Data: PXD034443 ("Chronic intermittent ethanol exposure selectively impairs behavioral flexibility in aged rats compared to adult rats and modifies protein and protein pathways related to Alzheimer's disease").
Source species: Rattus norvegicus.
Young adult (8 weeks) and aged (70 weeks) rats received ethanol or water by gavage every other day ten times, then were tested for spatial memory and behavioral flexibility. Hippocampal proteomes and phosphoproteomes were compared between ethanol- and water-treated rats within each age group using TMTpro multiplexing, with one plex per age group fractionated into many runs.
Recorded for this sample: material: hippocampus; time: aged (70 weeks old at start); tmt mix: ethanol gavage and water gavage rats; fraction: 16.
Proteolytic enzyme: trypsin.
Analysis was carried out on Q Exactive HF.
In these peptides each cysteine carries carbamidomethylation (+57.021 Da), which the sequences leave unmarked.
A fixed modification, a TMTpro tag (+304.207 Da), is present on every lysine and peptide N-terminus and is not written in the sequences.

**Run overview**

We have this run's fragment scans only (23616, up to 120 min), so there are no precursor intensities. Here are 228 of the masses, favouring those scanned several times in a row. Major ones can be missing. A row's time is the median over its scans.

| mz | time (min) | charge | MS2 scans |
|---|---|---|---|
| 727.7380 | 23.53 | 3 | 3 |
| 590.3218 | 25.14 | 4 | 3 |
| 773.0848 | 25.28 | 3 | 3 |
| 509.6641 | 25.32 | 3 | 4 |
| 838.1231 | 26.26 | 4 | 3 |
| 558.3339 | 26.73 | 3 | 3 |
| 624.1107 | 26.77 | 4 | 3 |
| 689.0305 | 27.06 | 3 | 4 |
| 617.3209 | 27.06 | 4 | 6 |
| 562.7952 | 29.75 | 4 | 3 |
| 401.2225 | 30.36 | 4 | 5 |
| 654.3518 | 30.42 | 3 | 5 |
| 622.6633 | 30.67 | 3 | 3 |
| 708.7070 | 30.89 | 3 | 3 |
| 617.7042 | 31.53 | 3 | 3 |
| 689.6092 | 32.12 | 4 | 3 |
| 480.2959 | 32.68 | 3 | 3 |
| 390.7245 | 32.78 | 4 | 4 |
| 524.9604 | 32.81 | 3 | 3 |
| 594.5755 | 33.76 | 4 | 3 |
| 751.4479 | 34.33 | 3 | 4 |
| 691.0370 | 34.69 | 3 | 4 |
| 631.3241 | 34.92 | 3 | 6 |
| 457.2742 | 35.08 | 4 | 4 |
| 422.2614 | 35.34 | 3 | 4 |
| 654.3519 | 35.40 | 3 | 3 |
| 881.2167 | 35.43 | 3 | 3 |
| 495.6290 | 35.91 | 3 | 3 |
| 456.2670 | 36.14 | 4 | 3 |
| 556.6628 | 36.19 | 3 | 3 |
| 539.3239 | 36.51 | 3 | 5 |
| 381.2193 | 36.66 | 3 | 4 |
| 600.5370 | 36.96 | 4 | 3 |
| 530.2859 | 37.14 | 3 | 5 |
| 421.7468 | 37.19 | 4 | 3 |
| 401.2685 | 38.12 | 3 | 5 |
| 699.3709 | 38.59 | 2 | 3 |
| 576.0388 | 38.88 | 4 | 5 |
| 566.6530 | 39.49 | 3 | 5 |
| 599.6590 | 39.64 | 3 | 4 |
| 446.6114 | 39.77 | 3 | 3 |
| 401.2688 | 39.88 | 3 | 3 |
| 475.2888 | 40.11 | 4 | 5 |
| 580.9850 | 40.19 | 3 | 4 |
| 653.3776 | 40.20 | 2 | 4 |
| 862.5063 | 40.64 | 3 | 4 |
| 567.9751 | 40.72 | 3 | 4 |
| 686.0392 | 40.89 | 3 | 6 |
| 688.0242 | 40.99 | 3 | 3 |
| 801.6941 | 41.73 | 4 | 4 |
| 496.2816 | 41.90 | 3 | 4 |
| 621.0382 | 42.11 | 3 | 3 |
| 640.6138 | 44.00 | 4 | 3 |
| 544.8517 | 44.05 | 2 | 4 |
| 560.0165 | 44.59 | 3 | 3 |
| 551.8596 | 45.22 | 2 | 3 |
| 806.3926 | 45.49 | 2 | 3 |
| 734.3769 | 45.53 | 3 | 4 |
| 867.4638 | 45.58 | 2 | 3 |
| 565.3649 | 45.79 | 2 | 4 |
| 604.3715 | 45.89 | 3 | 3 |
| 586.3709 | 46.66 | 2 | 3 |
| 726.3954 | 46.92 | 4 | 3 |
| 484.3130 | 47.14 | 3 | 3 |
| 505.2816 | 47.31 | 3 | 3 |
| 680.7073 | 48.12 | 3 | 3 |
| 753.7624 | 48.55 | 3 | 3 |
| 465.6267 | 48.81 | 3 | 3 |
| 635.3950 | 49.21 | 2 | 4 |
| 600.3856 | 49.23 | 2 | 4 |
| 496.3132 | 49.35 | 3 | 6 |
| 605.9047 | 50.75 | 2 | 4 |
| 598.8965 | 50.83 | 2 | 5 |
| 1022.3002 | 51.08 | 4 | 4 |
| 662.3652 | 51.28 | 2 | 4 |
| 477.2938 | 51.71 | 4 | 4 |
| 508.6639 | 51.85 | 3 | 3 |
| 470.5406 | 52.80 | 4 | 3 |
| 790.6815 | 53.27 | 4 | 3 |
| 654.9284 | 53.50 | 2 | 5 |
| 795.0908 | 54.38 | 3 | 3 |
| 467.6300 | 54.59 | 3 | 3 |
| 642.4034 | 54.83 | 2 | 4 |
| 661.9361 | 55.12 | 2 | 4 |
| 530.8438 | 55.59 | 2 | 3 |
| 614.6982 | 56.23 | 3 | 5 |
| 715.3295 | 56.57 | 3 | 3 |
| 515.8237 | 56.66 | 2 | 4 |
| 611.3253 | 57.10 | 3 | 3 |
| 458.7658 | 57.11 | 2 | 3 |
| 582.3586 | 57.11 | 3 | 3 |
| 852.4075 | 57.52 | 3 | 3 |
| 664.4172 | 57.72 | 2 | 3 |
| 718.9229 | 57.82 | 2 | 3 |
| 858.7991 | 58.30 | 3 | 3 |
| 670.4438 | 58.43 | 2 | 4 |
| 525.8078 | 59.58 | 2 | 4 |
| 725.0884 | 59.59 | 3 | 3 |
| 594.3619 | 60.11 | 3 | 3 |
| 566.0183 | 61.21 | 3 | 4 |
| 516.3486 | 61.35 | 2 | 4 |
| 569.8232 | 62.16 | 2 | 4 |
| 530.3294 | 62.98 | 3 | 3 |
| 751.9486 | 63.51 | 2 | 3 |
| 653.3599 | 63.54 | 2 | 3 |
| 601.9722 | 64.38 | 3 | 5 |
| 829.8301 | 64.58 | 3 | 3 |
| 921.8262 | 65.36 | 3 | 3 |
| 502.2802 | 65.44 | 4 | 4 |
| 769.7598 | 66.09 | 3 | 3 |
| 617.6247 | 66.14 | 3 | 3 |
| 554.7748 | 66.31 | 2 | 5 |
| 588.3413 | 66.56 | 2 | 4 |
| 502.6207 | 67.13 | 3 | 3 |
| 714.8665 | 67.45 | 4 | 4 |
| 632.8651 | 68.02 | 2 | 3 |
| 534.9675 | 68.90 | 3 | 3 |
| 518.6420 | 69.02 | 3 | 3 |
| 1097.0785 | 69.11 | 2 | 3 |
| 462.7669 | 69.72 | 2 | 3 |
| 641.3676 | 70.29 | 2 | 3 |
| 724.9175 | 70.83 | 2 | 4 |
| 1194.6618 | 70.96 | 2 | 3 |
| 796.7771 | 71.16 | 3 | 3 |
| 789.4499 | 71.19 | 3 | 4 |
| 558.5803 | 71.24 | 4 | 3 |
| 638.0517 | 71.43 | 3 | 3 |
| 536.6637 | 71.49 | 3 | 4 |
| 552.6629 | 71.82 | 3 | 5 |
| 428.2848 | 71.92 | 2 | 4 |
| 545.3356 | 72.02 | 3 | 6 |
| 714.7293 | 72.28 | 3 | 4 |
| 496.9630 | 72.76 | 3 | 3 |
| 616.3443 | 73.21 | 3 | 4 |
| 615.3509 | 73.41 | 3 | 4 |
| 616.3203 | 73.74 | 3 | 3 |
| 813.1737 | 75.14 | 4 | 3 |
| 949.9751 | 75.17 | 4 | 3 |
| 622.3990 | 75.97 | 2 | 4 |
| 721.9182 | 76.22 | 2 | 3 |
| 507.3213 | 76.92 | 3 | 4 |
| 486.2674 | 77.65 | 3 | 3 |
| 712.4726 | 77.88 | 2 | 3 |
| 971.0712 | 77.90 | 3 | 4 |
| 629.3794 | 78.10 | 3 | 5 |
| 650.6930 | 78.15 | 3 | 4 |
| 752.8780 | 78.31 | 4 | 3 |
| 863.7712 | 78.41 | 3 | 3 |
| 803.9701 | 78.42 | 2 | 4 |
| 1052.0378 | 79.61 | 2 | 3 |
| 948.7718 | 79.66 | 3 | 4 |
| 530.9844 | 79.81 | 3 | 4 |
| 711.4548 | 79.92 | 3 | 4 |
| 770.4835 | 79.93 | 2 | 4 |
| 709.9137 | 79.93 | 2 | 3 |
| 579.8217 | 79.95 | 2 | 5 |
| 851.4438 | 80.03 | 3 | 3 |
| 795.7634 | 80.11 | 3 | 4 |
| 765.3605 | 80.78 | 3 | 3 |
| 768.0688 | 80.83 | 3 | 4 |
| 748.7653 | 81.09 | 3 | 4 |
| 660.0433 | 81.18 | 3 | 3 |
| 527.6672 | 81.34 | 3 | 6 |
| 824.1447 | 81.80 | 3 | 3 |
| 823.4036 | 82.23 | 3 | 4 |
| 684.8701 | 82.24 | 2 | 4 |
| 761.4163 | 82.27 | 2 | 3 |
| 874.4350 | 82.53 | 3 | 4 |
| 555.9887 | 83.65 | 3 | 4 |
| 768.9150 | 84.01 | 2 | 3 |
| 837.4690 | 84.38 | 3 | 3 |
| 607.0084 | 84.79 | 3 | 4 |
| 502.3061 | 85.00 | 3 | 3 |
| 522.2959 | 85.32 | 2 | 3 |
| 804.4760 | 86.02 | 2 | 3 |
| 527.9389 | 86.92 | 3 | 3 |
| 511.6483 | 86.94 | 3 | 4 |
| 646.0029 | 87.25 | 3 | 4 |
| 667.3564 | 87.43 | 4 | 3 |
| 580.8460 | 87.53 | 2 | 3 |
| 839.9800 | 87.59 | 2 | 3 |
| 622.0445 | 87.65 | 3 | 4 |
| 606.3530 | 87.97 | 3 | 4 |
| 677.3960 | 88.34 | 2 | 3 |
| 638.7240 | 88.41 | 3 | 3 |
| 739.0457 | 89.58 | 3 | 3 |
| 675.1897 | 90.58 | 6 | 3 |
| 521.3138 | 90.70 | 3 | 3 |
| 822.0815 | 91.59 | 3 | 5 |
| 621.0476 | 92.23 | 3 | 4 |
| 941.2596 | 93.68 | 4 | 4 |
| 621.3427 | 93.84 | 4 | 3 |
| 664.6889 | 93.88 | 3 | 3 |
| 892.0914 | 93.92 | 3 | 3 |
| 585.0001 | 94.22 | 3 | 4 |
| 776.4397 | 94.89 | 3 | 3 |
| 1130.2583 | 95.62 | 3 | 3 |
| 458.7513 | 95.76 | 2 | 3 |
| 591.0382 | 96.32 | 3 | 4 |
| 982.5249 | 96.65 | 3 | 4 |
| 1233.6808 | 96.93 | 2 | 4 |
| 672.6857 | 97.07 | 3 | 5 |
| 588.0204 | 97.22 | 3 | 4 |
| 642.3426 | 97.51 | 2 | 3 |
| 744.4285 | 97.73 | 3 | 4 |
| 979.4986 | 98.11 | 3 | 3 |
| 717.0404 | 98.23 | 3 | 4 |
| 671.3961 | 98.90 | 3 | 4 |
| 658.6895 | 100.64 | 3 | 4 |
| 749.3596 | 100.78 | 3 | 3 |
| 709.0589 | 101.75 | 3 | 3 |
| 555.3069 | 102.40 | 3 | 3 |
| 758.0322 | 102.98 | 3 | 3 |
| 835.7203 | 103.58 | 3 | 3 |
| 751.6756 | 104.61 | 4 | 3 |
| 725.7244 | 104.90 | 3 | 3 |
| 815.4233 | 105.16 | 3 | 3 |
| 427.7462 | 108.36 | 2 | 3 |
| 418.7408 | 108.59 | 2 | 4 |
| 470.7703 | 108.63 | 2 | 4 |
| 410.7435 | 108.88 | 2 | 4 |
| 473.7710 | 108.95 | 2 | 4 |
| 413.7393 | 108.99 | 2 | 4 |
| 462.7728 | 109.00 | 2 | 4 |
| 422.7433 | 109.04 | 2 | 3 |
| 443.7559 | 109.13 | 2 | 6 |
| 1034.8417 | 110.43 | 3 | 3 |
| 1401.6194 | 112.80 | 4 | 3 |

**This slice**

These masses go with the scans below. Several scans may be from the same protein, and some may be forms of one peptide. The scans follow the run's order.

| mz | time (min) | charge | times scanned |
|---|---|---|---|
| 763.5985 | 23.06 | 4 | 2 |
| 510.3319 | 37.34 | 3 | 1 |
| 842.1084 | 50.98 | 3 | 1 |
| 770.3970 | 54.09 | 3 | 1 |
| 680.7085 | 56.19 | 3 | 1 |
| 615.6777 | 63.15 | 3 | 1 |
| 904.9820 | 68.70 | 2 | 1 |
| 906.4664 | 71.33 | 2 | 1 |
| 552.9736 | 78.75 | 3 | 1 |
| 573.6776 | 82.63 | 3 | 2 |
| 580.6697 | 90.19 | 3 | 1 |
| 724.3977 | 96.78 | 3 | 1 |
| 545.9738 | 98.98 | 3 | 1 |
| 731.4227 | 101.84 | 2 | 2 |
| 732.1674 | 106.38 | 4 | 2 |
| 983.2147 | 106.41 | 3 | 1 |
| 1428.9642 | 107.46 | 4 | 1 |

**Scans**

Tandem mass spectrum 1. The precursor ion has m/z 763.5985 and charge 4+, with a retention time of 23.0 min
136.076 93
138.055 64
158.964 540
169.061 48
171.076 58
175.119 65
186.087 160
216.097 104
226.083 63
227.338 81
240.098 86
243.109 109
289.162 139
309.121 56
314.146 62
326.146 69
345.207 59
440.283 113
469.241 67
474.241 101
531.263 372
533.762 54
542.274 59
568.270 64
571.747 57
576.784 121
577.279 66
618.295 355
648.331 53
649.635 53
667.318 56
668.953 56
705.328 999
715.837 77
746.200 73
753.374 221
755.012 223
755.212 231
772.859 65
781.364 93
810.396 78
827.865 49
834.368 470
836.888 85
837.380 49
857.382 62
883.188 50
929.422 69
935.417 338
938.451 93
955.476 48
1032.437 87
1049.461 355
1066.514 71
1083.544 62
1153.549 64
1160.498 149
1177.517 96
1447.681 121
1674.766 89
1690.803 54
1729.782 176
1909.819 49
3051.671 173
Proposed sequence: QSSYGQQSYNNQGQQNTESSGGQGGR
Confidence: 99%
Source protein: TATA-box binding protein associated factor 15 (Taf15, B2RYG5)
Peak identities: 175.12 y1 +R | 289.16 y3 +GG | 474.24 y5 +GQ | 531.26 y6 +G | 618.30 y7 +S | 705.33 y8 +S | 834.37 y9 +E | 935.42 y10 +T | 1049.46 y11 +N | 1177.52 y12 +Q | 955.48 b6 | 1083.54 b7 +Q | 1447.68 b10 +SYN | 1032.44 y11-NH3 | 1160.50 y12-NH3 | 753.37 b4-NH3 | 810.40 b5-NH3 | 938.45 b6-NH3 | 1066.51 b7-NH3 | 1153.55 b8-NH3 | 1729.78 b13-NH3 | 186.09 internal-GQ | 216.10 internal-QS | 243.11 internal-NQ | 314.15 internal-GQQ | 136.08 immonium Y

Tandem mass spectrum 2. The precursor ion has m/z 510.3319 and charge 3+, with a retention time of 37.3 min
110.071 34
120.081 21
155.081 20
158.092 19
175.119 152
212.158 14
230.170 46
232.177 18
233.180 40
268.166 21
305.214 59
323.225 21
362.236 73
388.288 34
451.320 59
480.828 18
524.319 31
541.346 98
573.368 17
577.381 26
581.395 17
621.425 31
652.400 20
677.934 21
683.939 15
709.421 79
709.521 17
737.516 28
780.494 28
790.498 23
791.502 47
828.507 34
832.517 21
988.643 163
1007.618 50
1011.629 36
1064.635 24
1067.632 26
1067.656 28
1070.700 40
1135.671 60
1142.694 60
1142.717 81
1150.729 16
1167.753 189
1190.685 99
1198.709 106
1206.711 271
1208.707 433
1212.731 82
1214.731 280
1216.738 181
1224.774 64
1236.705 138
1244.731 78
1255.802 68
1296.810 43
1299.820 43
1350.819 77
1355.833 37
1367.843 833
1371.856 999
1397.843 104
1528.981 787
Proposed sequence: GPPKPGIVR
Confidence: 90%
Source protein: GATA zinc finger domain containing 2B (Gatad2b, A0A0G2JZR6)
Peak identities: 175.12 y1 +R | 541.35 y5 | 1070.70 y7 +PK | 1167.75 y8 +P | 362.24 b1 +G | 988.64 b4 +PPK | 1142.72 b6 +PG | 1255.80 b7 +I | 677.93 b8^2+ +V | 158.09 y1-NH3 | 524.32 y5-NH3 | 1150.73 y8-NH3 | 1528.98 precursor | 305.21 whole tag

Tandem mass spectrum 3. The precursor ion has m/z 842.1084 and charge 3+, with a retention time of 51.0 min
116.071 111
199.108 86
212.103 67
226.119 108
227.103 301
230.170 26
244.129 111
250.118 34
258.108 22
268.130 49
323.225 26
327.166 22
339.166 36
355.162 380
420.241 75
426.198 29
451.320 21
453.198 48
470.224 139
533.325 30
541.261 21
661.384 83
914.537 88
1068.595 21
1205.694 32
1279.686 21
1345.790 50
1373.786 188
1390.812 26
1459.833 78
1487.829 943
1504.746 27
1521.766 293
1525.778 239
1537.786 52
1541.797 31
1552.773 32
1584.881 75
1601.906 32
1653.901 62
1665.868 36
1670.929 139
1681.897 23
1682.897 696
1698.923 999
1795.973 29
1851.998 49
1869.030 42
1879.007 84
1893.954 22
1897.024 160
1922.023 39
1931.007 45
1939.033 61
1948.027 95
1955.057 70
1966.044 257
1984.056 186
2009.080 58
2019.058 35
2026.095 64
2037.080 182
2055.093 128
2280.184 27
Proposed sequence: DIQPRPPPPANPNPTSAPEQP
Confidence: 99%
Source protein: Copine-9 (Cpne9, Q5BJS7)
Peak identities: 116.07 y1 +P | 244.13 y2 +Q | 470.22 y4 +PE | 541.26 y5 +A | 420.24 b1 +D | 533.33 b2 +I | 661.38 b3 +Q | 914.54 b5 +PR | 1205.69 b8 +PPP | 1373.79 b10 +PA | 1487.83 b11 +N | 1584.88 b12 +P | 1698.92 b13 +N | 1795.97 b14 +P | 1897.02 b15 +T | 1984.06 b16 +S | 2055.09 b17 +A | 226.12 y2-H2O | 227.10 y2-NH3 | 355.16 y3-H2O | 453.20 y4-NH3 | 1681.90 b13-NH3 | 1879.01 b15-H2O | 1966.04 b16-H2O | 2037.08 b17-H2O | 1345.79 a10 | 1459.83 a11 | 1670.93 a13 | 1869.03 a15 | 199.11 internal-PT | 212.10 internal-NP | 258.11 internal-EQ | 426.20 internal-APEQ

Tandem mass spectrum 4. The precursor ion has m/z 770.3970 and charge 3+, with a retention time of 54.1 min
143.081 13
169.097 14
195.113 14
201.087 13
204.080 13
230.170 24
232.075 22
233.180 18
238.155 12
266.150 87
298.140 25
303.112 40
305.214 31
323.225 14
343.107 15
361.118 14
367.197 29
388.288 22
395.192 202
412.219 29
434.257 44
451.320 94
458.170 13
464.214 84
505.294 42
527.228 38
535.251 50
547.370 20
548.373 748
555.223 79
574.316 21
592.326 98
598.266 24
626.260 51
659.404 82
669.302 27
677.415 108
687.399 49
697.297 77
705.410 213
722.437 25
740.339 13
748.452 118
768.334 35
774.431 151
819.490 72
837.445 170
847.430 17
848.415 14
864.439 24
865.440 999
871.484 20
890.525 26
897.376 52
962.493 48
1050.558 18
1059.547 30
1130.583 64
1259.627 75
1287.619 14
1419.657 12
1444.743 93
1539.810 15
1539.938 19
Proposed sequence: EASLCPPAECAAAEPK
Confidence: 99%
Source protein: Protein CUSTOS (Custos, Q5I034)
Peak identities: 451.32 y1 +K | 548.37 y2 +P | 677.42 y3 +E | 748.45 y4 +A | 819.49 y5 +A | 890.53 y6 +A | 1050.56 y7 +C | 1444.74 y11 | 434.26 b1 +E | 505.29 b2 +A | 592.33 b3 +S | 705.41 b4 +L | 865.44 b5 +C | 962.49 b6 +P | 1059.55 b7 +P | 1130.58 b8 +A | 1259.63 b9 +E | 1419.66 b10 +C | 659.40 y3-H2O | 574.32 b3-H2O | 687.40 b4-H2O | 847.43 b5-H2O | 837.45 a5 | 143.08 internal-AA | 169.10 internal-PA | 195.11 internal-PP | 201.09 internal-AE | 204.08 internal-CA-CO | 232.08 internal-CA | 266.15 internal-PPA | 298.14 internal-PAE | 303.11 internal-CAA | 343.11 internal-AEC-H2O | 361.12 internal-AEC | 395.19 internal-PPAE | 458.17 internal-PAEC | 555.22 internal-PPAEC | 626.26 internal-PPAECA | 305.21 whole tag

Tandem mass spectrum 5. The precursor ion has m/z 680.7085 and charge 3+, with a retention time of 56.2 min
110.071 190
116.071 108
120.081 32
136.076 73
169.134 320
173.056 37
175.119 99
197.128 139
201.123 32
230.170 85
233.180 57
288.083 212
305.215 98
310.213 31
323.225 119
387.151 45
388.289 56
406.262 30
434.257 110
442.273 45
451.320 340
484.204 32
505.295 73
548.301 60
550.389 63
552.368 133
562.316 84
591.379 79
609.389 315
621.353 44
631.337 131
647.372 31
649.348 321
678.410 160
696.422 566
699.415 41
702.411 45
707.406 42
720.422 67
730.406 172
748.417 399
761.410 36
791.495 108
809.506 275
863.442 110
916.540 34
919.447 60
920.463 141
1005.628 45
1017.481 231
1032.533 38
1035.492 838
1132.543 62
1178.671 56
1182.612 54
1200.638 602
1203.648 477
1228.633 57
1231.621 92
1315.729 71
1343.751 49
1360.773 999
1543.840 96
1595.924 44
Proposed sequence: EAGSVN(deam)GDPVLSGTK
Confidence: 99%
Source protein: Protein CUSTOS (Custos, Q5I034)
Peak identities: 451.32 y1 +K | 552.37 y2 +T | 609.39 y3 +G | 696.42 y4 +S | 809.51 y5 +L | 1005.63 y7 +PV | 434.26 b1 +E | 505.30 b2 +A | 562.32 b3 +G | 649.35 b4 +S | 748.42 b5 +V | 863.44 b6 +N(deam) | 920.46 b7 +G | 1035.49 b8 +D | 1132.54 b9 +P | 1231.62 b10 +V | 591.38 y3-H2O | 678.41 y4-H2O | 791.50 y5-H2O | 631.34 b4-H2O | 730.41 b5-H2O | 1017.48 b8-H2O | 406.26 a1 | 621.35 a4 | 720.42 a5 | 169.13 internal-PV-CO | 173.06 internal-N(deam)G | 197.13 internal-PV | 201.12 internal-LS | 288.08 internal-N(deam)GD | 310.21 internal-PVL | 387.15 internal-VN(deam)GD | 305.22 whole tag

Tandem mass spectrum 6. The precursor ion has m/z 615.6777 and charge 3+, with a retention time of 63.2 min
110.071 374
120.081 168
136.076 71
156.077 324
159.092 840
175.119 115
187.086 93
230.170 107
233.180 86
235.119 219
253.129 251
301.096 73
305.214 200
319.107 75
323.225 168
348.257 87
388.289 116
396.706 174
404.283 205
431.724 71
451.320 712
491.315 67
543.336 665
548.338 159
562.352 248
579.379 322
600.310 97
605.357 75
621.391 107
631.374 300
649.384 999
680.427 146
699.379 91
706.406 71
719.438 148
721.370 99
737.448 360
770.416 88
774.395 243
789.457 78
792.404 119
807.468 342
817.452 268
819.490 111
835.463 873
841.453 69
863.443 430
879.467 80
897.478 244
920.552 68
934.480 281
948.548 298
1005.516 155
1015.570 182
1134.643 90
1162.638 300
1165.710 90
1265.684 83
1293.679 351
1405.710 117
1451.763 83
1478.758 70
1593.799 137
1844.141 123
Proposed sequence: VSGTWLCGTQK
Confidence: 99%
Source protein: CST complex subunit CTC1 (Ctc1, A0A8I6AE77)
Peak identities: 451.32 y1 +K | 579.38 y2 +Q | 680.43 y3 +T | 737.45 y4 +G | 897.48 y5 +C | 721.37 y10^2+ | 404.28 b1 +V | 491.32 b2 +S | 548.34 b3 +G | 649.38 b4 +T | 835.46 b5 +W | 948.55 b6 +L | 562.35 y2-NH3 | 719.44 y4-H2O | 879.47 y5-H2O | 631.37 b4-H2O | 817.45 b5-H2O | 621.39 a4 | 807.47 a5 | 920.55 a6 | 301.10 internal-CGT-H2O | 319.11 internal-CGT | 159.09 immonium W | 305.21 whole tag

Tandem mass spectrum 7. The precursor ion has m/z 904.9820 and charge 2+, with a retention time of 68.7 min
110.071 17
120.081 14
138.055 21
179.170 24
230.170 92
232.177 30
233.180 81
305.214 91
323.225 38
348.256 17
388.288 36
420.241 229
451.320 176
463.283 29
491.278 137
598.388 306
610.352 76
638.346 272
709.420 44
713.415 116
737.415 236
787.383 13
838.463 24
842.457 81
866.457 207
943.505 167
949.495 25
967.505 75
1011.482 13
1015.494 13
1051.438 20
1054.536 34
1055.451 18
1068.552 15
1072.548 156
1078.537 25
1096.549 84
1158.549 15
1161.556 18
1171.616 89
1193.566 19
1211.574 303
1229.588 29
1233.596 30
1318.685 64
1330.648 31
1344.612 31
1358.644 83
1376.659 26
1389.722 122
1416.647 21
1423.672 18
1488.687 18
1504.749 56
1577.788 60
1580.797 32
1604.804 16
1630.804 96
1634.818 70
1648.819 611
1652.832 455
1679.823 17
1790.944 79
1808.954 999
Proposed sequence: DAFVETEDFK
Confidence: 99%
Source protein: Sphingomyelin phosphodiesterase 2 (Smpd2, Q9ET64)
Peak identities: 451.32 y1 +K | 598.39 y2 +F | 713.42 y3 +D | 842.46 y4 +E | 943.51 y5 +T | 1072.55 y6 +E | 1171.62 y7 +V | 1318.69 y8 +F | 1389.72 y9 +A | 420.24 b1 +D | 491.28 b2 +A | 638.35 b3 +F | 737.42 b4 +V | 866.46 b5 +E | 967.51 b6 +T | 1096.55 b7 +E | 1211.57 b8 +D | 1358.64 b9 +F | 1054.54 y6-H2O | 949.50 b6-H2O | 1078.54 b7-H2O | 1193.57 b8-H2O | 463.28 a2 | 610.35 a3 | 709.42 a4 | 838.46 a5 | 1068.55 a7 | 1330.65 a9 | 1808.95 precursor | 120.08 immonium F | 305.21 whole tag

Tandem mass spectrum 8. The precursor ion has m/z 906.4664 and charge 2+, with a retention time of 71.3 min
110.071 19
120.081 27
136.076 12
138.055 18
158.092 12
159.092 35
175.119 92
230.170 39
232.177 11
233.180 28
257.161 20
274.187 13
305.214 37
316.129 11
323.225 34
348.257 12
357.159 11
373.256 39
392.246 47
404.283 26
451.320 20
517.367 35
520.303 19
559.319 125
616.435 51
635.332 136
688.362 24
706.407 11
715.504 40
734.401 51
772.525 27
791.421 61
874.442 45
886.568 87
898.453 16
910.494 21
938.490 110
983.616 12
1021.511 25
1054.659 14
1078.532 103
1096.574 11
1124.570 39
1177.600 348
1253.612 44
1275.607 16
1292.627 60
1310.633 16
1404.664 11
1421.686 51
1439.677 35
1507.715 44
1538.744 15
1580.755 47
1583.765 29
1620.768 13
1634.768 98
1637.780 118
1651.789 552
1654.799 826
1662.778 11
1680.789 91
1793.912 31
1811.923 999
Proposed sequence: SQDVGFWEGEVVR
Confidence: 99%
Source protein: LIM domain and actin-binding protein 1 (Lima1, F1LR10)
Peak identities: 175.12 y1 +R | 274.19 y2 +V | 373.26 y3 +V | 559.32 y5 +GE | 688.36 y6 +E | 874.44 y7 +W | 1021.51 y8 +F | 1078.53 y9 +G | 1177.60 y10 +V | 1292.63 y11 +D | 392.25 b1 +S | 520.30 b2 +Q | 635.33 b3 +D | 734.40 b4 +V | 791.42 b5 +G | 938.49 b6 +F | 1124.57 b7 +W | 1253.61 b8 +E | 1310.63 b9 +G | 1439.68 b10 +E | 1538.74 b11 +V | 158.09 y1-NH3 | 257.16 y2-NH3 | 1275.61 y11-NH3 | 706.41 a4 | 910.49 a6 | 1096.57 a7 | 1811.92 precursor | 120.08 immonium F | 159.09 immonium W | 305.21 whole tag

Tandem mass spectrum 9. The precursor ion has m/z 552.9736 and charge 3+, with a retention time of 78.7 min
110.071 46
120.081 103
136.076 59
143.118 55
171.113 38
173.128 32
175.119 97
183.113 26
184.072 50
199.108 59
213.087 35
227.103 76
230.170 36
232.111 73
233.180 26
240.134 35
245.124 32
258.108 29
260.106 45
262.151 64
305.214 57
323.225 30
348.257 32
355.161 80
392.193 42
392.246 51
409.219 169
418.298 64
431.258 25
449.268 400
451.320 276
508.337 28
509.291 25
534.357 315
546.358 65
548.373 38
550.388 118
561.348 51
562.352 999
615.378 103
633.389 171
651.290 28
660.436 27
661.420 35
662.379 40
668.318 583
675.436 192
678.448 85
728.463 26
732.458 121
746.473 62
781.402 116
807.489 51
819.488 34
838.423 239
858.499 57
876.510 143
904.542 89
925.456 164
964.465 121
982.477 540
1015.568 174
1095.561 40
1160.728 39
Proposed sequence: SGIIGSGLCVFSR
Confidence: 99%
Source protein: Sphingomyelin phosphodiesterase 2 (Smpd2, Q9ET64)
Peak identities: 175.12 y1 +R | 262.15 y2 +S | 409.22 y3 +F | 668.32 y5 +CV | 781.40 y6 +L | 838.42 y7 +G | 925.46 y8 +S | 982.48 y9 +G | 1095.56 y10 +I | 392.25 b1 +S | 449.27 b2 +G | 562.35 b3 +I | 675.44 b4 +I | 732.46 b5 +G | 819.49 b6 +S | 876.51 b7 +G | 245.12 y2-NH3 | 392.19 y3-NH3 | 651.29 y5-NH3 | 964.47 y9-H2O | 431.26 b2-H2O | 858.50 b7-H2O | 534.36 a3 | 143.12 internal-GI-CO | 171.11 internal-GI | 232.11 internal-CV-CO | 260.11 internal-CV | 120.08 immonium F | 305.21 whole tag

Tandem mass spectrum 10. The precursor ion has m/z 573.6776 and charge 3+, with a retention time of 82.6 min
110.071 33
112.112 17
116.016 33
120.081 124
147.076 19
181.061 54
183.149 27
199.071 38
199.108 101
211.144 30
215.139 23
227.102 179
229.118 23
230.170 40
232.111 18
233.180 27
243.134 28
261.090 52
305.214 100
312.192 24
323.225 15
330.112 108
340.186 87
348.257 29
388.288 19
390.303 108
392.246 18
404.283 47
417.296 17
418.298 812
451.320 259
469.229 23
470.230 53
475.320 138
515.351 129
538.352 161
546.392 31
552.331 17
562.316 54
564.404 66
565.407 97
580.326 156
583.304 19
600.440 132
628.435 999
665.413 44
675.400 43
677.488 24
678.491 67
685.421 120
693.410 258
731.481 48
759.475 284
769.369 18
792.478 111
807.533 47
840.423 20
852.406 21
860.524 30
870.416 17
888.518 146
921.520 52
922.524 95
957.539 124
Proposed sequence: SSTIVEIFSK
Confidence: 99%
Source protein: LIM domain and actin-binding protein 1 (Lima1, F1LR10)
Peak identities: 451.32 y1 +K | 538.35 y2 +S | 685.42 y3 +F | 392.25 b1 +S | 580.33 b3 +ST | 693.41 b4 +I | 792.48 b5 +V | 921.52 b6 +E | 562.32 b3-H2O | 675.40 b4-H2O | 552.33 a3 | 665.41 a4 | 120.08 immonium F | 305.21 whole tag

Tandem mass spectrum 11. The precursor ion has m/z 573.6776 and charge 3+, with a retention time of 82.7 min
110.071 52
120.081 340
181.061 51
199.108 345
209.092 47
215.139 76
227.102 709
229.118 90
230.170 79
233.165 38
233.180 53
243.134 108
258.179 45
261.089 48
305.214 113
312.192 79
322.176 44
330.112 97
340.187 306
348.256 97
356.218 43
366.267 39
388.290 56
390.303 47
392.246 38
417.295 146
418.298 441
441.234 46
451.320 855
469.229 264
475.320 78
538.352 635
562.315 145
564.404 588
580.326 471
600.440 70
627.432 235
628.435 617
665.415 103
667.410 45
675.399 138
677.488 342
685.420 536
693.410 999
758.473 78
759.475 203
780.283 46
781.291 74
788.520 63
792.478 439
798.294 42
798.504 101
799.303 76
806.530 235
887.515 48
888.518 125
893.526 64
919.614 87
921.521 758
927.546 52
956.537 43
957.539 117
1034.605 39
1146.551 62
The same precursor as scan 10 and at about the same time. Recurring here: that scan's b1, b3, b4, b5, b6, y1, y2 and y3.
Proposed sequence: SSTIVEIFSK
Confidence: 99%
Source protein: LIM domain and actin-binding protein 1 (Lima1, F1LR10)
Peak identities: 451.32 y1 +K | 538.35 y2 +S | 685.42 y3 +F | 798.50 y4 +I | 927.55 y5 +E | 392.25 b1 +S | 580.33 b3 +ST | 693.41 b4 +I | 792.48 b5 +V | 921.52 b6 +E | 1034.61 b7 +I | 667.41 y3-H2O | 562.32 b3-H2O | 675.40 b4-H2O | 665.42 a4 | 893.53 a6 | 215.14 internal-TI | 229.12 internal-VE | 243.13 internal-EI | 120.08 immonium F | 305.21 whole tag

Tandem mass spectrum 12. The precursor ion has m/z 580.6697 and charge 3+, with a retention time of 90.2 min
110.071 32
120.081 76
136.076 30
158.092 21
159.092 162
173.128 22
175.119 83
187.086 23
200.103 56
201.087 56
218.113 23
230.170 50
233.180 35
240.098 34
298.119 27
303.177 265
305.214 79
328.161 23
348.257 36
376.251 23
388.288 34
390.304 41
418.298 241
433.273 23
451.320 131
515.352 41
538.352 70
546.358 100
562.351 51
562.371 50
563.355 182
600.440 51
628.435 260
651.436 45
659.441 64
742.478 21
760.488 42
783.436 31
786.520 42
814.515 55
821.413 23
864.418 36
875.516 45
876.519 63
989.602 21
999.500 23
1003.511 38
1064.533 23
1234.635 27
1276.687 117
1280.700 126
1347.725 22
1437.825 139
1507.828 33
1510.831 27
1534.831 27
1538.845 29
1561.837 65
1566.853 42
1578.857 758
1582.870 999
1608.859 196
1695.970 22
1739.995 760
Proposed sequence: ALGLTVSLIQDAGR with a sodium ion in place of a proton (+21.982 Da); the site is not settled
Confidence: 40%
Source protein: Peptidyl-tRNA hydrolase 2, mitochondrial (Ptrh2, F6S1A7), if the peptide is right
Peak identities: 175.12 y1 +R | 303.18 y3 +AG | 376.25 b1 +A | 546.36 b3 +LG | 659.44 b4 +L | 760.49 b5 +T | 1437.83 b11 | 158.09 y1-NH3 | 864.42 y8-NH3 | 1064.53 y10-NH3 | 1234.64 y12-NH3 | 1347.73 y13-NH3 | 742.48 b5-H2O | 348.26 a1 | 1740.00 precursor | 305.21 whole tag

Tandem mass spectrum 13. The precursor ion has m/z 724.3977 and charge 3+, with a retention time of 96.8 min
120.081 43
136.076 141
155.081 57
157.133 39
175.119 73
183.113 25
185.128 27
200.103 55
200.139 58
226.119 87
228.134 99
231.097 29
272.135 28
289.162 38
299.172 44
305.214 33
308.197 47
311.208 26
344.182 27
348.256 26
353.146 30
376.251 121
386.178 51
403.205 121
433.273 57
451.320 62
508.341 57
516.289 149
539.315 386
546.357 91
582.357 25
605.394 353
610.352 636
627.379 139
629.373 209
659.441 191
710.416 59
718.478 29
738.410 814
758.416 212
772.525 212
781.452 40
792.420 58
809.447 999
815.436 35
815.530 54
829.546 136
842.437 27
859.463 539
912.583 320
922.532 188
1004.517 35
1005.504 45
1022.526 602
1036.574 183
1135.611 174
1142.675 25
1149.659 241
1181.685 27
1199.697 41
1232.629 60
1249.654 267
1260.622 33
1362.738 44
Proposed sequence: AYAQALNLYTELLNNR
Confidence: 99%
Source protein: Small ribosomal subunit protein mS39 (Ptcd3, A0A8I6ANU2)
Peak identities: 175.12 y1 +R | 289.16 y2 +N | 403.21 y3 +N | 516.29 y4 +L | 629.37 y5 +L | 758.42 y6 +E | 859.46 y7 +T | 1022.53 y8 +Y | 1135.61 y9 +L | 1249.65 y10 +N | 1362.74 y11 +L | 376.25 b1 +A | 539.32 b2 +Y | 610.35 b3 +A | 738.41 b4 +Q | 809.45 b5 +A | 922.53 b6 +L | 1036.57 b7 +N | 1149.66 b8 +L | 272.14 y2-NH3 | 386.18 y3-NH3 | 842.44 y7-NH3 | 1004.52 y8-H2O | 1005.50 y8-NH3 | 1232.63 y10-NH3 | 792.42 b5-NH3 | 348.26 a1 | 582.36 a3 | 710.42 a4 | 781.45 a5 | 157.13 internal-AL-CO | 185.13 internal-AL | 200.10 internal-AQ | 200.14 internal-LN-CO | 228.13 internal-LN | 231.10 internal-TE | 299.17 internal-ALN | 344.18 internal-TEL | 136.08 immonium Y | 305.21 whole tag

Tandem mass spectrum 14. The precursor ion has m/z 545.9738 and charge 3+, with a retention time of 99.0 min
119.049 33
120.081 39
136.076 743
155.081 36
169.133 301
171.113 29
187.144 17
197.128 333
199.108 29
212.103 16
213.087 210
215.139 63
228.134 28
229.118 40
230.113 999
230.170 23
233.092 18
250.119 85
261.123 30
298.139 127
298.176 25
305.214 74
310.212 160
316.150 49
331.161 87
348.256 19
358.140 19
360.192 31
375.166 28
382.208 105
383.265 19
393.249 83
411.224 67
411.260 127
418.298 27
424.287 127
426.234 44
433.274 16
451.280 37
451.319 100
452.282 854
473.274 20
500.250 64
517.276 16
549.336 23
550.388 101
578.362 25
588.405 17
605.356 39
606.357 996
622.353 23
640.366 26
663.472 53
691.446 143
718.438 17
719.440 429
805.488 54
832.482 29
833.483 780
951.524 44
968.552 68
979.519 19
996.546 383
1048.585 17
Proposed sequence: FPGINYPVLTPN
Confidence: 99%
Source protein: Hydroxymethylglutaryl-CoA lyase, mitochondrial (Hmgcl, P97519)
Peak identities: 230.11 y2 +PN | 331.16 y3 +T | 640.37 y6 +PVL | 452.28 b1 +F | 549.34 b2 +P | 606.36 b3 +G | 719.44 b4 +I | 833.48 b5 +N | 996.55 b6 +Y | 212.10 y2-H2O | 213.09 y2-NH3 | 426.23 y4-H2O | 622.35 y6-H2O | 979.52 b6-NH3 | 424.29 a1 | 578.36 a3 | 691.45 a4 | 805.49 a5 | 968.55 a6 | 155.08 internal-PG | 169.13 internal-PV-CO | 171.11 internal-GI | 187.14 internal-LT-CO | 197.13 internal-PV | 199.11 internal-TP | 215.14 internal-LT | 228.13 internal-IN | 261.12 internal-YP | 310.21 internal-PVL | 360.19 internal-YPV | 375.17 internal-NYP | 382.21 internal-PGIN | 411.26 internal-PVLT | 473.27 internal-YPVL | 120.08 immonium F | 136.08 immonium Y | 305.21 whole tag

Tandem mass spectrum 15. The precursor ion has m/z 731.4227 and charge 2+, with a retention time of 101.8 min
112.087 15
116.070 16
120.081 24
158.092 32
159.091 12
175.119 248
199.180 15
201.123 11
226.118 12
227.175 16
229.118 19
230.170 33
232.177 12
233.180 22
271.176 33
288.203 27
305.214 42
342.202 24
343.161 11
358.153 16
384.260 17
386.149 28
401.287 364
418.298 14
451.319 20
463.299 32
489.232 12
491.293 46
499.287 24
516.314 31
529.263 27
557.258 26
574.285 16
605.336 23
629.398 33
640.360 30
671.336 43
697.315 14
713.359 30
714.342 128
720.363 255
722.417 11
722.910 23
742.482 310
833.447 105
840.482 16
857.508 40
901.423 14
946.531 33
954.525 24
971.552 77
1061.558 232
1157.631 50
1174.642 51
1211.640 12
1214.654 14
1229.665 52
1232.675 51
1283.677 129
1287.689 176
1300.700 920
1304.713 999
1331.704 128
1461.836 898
Proposed sequence: WNDILDLLR
Confidence: 99%
Source protein: Small ribosomal subunit protein mS39 (Ptcd3, A0A8I6ANU2)
Peak identities: 175.12 y1 +R | 288.20 y2 +L | 401.29 y3 +L | 516.31 y4 +D | 629.40 y5 +L | 742.48 y6 +I | 857.51 y7 +D | 971.55 y8 +N | 491.29 b1 +W | 605.34 b2 +N | 720.36 b3 +D | 833.45 b4 +I | 946.53 b5 +L | 1061.56 b6 +D | 1174.64 b7 +L | 158.09 y1-NH3 | 271.18 y2-NH3 | 384.26 y3-NH3 | 499.29 y4-NH3 | 840.48 y7-NH3 | 954.53 y8-NH3 | 463.30 a1 | 722.42 precursor-H2O^2+ | 722.91 precursor-NH3^2+ | 1461.84 precursor | 342.20 internal-DIL | 343.16 internal-NDI | 112.09 immonium R-NH3 | 159.09 immonium W | 305.21 whole tag

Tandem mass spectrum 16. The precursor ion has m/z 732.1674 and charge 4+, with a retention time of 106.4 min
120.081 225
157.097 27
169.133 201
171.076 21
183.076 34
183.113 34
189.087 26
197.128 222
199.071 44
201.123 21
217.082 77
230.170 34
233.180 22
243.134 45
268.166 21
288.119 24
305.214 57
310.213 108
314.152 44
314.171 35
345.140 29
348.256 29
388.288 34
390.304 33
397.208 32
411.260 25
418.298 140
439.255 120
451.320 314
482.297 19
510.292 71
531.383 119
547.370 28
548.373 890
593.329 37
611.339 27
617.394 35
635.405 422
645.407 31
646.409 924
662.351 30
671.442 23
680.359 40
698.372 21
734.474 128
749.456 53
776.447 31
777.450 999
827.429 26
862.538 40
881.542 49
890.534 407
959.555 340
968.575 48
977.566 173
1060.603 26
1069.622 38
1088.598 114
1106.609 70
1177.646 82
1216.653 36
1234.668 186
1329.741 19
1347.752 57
Proposed sequence: LIDMLSEAGLPVIEATSFVSPK
Confidence: 99%
Source protein: Hydroxymethylglutaryl-CoA lyase, mitochondrial (Hmgcl, P97519)
Peak identities: 451.32 y1 +K | 548.37 y2 +P | 635.41 y3 +S | 734.47 y4 +V | 881.54 y5 +F | 968.58 y6 +S | 1069.62 y7 +T | 418.30 b1 +L | 531.38 b2 +I | 646.41 b3 +D | 777.45 b4 +M | 890.53 b5 +L | 977.57 b6 +S | 1106.61 b7 +E | 1177.65 b8 +A | 1234.67 b9 +G | 1347.75 b10 +L | 617.39 y3-H2O | 959.56 b6-H2O | 1088.60 b7-H2O | 1216.65 b9-H2O | 1329.74 b10-H2O | 390.30 a1 | 749.46 a4 | 862.54 a5 | 169.13 internal-PV-CO | 171.08 internal-TS-H2O | 183.11 internal-LS-H2O | 189.09 internal-TS | 197.13 internal-PV | 199.07 internal-SE-H2O | 201.12 internal-LS | 217.08 internal-SE | 243.13 internal-IE | 268.17 internal-GLP | 288.12 internal-SEA | 310.21 internal-LPV | 314.17 internal-IEA | 345.14 internal-SEAG | 439.26 internal-PVIE | 510.29 internal-PVIEA | 611.34 internal-PVIEAT | 120.08 immonium F | 305.21 whole tag

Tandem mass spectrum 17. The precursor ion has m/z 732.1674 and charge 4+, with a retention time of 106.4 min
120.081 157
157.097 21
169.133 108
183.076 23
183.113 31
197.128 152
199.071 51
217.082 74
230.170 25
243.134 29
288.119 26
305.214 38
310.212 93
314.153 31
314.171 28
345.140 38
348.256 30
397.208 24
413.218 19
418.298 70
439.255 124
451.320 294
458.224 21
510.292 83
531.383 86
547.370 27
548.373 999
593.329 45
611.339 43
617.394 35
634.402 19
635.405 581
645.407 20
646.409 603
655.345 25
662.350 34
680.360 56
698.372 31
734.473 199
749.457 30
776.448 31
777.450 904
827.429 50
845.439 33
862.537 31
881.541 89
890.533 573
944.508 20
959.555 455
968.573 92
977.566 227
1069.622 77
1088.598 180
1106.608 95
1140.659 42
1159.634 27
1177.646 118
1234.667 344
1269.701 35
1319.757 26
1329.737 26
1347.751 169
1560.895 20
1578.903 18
Same precursor as scan 16 and at about the same time. The peaks in common include that scan's b10, y1, y2, y3, y4, y5, y6 and y7.
Proposed sequence: LIDMLSEAGLPVIEATSFVSPK
Confidence: 99%
Source protein: Hydroxymethylglutaryl-CoA lyase, mitochondrial (Hmgcl, P97519)
Peak identities: 451.32 y1 +K | 548.37 y2 +P | 635.41 y3 +S | 734.47 y4 +V | 881.54 y5 +F | 968.57 y6 +S | 1069.62 y7 +T | 1140.66 y8 +A | 1269.70 y9 +E | 1578.90 y12 +PVI | 418.30 b1 +L | 531.38 b2 +I | 646.41 b3 +D | 777.45 b4 +M | 890.53 b5 +L | 977.57 b6 +S | 1106.61 b7 +E | 1177.65 b8 +A | 1234.67 b9 +G | 1347.75 b10 +L | 617.39 y3-H2O | 1560.90 y12-H2O | 959.56 b6-H2O | 1088.60 b7-H2O | 1159.63 b8-H2O | 1329.74 b10-H2O | 749.46 a4 | 862.54 a5 | 1319.76 a10 | 169.13 internal-PV-CO | 197.13 internal-PV | 199.07 internal-SE-H2O | 217.08 internal-SE | 243.13 internal-IE | 288.12 internal-SEA | 310.21 internal-LPV | 314.17 internal-IEA | 345.14 internal-SEAG | 439.26 internal-PVIE | 510.29 internal-PVIEA | 611.34 internal-PVIEAT | 120.08 immonium F | 305.21 whole tag

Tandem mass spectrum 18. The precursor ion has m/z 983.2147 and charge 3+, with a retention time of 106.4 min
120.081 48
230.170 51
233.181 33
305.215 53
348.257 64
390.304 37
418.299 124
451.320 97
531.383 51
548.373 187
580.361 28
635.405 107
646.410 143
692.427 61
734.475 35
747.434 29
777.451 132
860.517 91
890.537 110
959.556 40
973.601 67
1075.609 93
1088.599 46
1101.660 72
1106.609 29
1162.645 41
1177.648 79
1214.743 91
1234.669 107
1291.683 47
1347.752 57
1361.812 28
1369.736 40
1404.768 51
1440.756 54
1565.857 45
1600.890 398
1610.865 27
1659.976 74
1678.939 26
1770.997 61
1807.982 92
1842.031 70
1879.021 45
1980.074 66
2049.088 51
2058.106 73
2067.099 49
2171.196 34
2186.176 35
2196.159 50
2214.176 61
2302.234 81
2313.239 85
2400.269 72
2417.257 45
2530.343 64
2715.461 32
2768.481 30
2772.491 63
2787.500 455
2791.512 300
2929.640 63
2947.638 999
Compared with scan 16, this peptide measures about 21.98 Da heavier. Recurring here: scan 16's b7, b8, b9, b10, y1, y2, y3 and y4.
Proposed sequence: LIDMLSEAGLPVIEATSFVSPK plus a sodium ion in place of a proton (+21.982 Da), site not determined
Confidence: 90%
Source protein: Hydroxymethylglutaryl-CoA lyase, mitochondrial (Hmgcl, P97519)
Peak identities: 451.32 y1 +K | 548.37 y2 +P | 635.41 y3 +S | 734.48 y4 +V | 1291.68 y9 | 1404.77 y10 +I | 1600.89 y12 +PV | 1771.00 y14 +GL | 1842.03 y15 +A | 2058.11 y17 +SE | 2171.20 y18 +L | 2302.23 y19 +M | 2417.26 y20 +D | 2530.34 y21 +I | 418.30 b1 +L | 531.38 b2 +I | 646.41 b3 +D | 777.45 b4 +M | 890.54 b5 +L | 1106.61 b7 +SE | 1177.65 b8 +A | 1234.67 b9 +G | 1347.75 b10 +L | 1807.98 b14 | 1879.02 b15 +A | 1980.07 b16 +T | 2067.10 b17 +S | 2214.18 b18 +F | 2313.24 b19 +V | 2400.27 b20 +S | 959.56 b6-H2O | 1088.60 b7-H2O | 2049.09 b17-H2O | 2196.16 b18-H2O | 390.30 a1 | 2186.18 a18 | 2947.64 precursor | 120.08 immonium F | 305.22 whole tag

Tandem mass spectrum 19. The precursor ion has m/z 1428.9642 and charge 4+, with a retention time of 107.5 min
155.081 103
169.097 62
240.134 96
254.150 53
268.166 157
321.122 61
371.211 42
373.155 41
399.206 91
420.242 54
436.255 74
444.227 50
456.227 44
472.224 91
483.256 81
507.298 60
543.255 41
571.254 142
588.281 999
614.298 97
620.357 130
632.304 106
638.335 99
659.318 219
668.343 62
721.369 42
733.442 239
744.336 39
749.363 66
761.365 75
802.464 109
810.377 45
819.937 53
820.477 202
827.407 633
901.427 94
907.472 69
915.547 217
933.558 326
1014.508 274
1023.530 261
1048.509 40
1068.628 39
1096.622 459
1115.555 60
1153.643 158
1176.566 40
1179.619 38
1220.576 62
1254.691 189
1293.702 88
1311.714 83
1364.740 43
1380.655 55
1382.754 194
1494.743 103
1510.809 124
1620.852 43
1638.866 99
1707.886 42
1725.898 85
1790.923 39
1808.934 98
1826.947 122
Proposed sequence: no confident match

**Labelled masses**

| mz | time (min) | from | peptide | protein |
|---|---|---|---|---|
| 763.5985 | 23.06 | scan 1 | QSSYGQQSYNNQGQQNTESSGGQGGR | Taf15 |
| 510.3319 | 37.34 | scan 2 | GPPKPGIVR | Gatad2b |
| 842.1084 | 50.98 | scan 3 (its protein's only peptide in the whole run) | DIQPRPPPPANPNPTSAPEQP | Cpne9 (rests on one peptide) |
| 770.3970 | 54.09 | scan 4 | EASLCPPAECAAAEPK | Custos |
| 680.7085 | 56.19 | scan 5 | EAGSVN(deam)GDPVLSGTK | Custos |
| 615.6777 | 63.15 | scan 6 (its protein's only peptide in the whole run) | VSGTWLCGTQK | Ctc1 (rests on one peptide) |
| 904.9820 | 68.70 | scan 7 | DAFVETEDFK | Smpd2 |
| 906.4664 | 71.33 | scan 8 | SQDVGFWEGEVVR | Lima1 |
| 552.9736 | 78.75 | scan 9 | SGIIGSGLCVFSR | Smpd2 |
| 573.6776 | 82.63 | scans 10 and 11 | SSTIVEIFSK | Lima1 |
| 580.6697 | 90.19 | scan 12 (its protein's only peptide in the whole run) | ALGLTVSLIQDAGR and a sodium ion in place of a proton (+21.982 Da), position not fixed by the fragments (only a guess) | Ptrh2, if the peptide is right (rests on one peptide) |
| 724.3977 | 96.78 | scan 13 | AYAQALNLYTELLNNR | Ptcd3 |
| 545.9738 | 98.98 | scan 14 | FPGINYPVLTPN | Hmgcl |
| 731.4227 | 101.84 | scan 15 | WNDILDLLR | Ptcd3 |
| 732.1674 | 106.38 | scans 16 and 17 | LIDMLSEAGLPVIEATSFVSPK | Hmgcl |
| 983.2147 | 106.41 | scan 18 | LIDMLSEAGLPVIEATSFVSPK with a sodium ion in place of a proton (+21.982 Da) (unlocalised) | Hmgcl |
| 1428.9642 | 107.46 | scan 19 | not assigned | - |

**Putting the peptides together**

- Scans 4 and 5: 2 peptides of Protein CUSTOS (Custos, Q5I034). These scans cover residues 235-249 and 261-276 of its 277 residues.
- Scans 7 and 9: 2 peptides of Sphingomyelin phosphodiesterase 2 (Smpd2, Q9ET64). These scans cover residues 75-87 and 199-208 of its 422 residues.
- Scans 8, 10 and 11: 2 peptides of LIM domain and actin-binding protein 1 (Lima1, F1LR10). These scans cover residues 31-40 and 722-734 of its 755 residues.
- Scans 13 and 15: 2 peptides of Small ribosomal subunit protein mS39 (Ptcd3, A0A8I6ANU2). These scans cover residues 294-309 and 336-344 of its 747 residues.
- Scans 14, 16, 17 and 18: 2 peptides of Hydroxymethylglutaryl-CoA lyase, mitochondrial (Hmgcl, P97519). These scans cover residues 59-80 and 98-109 of its 325 residues.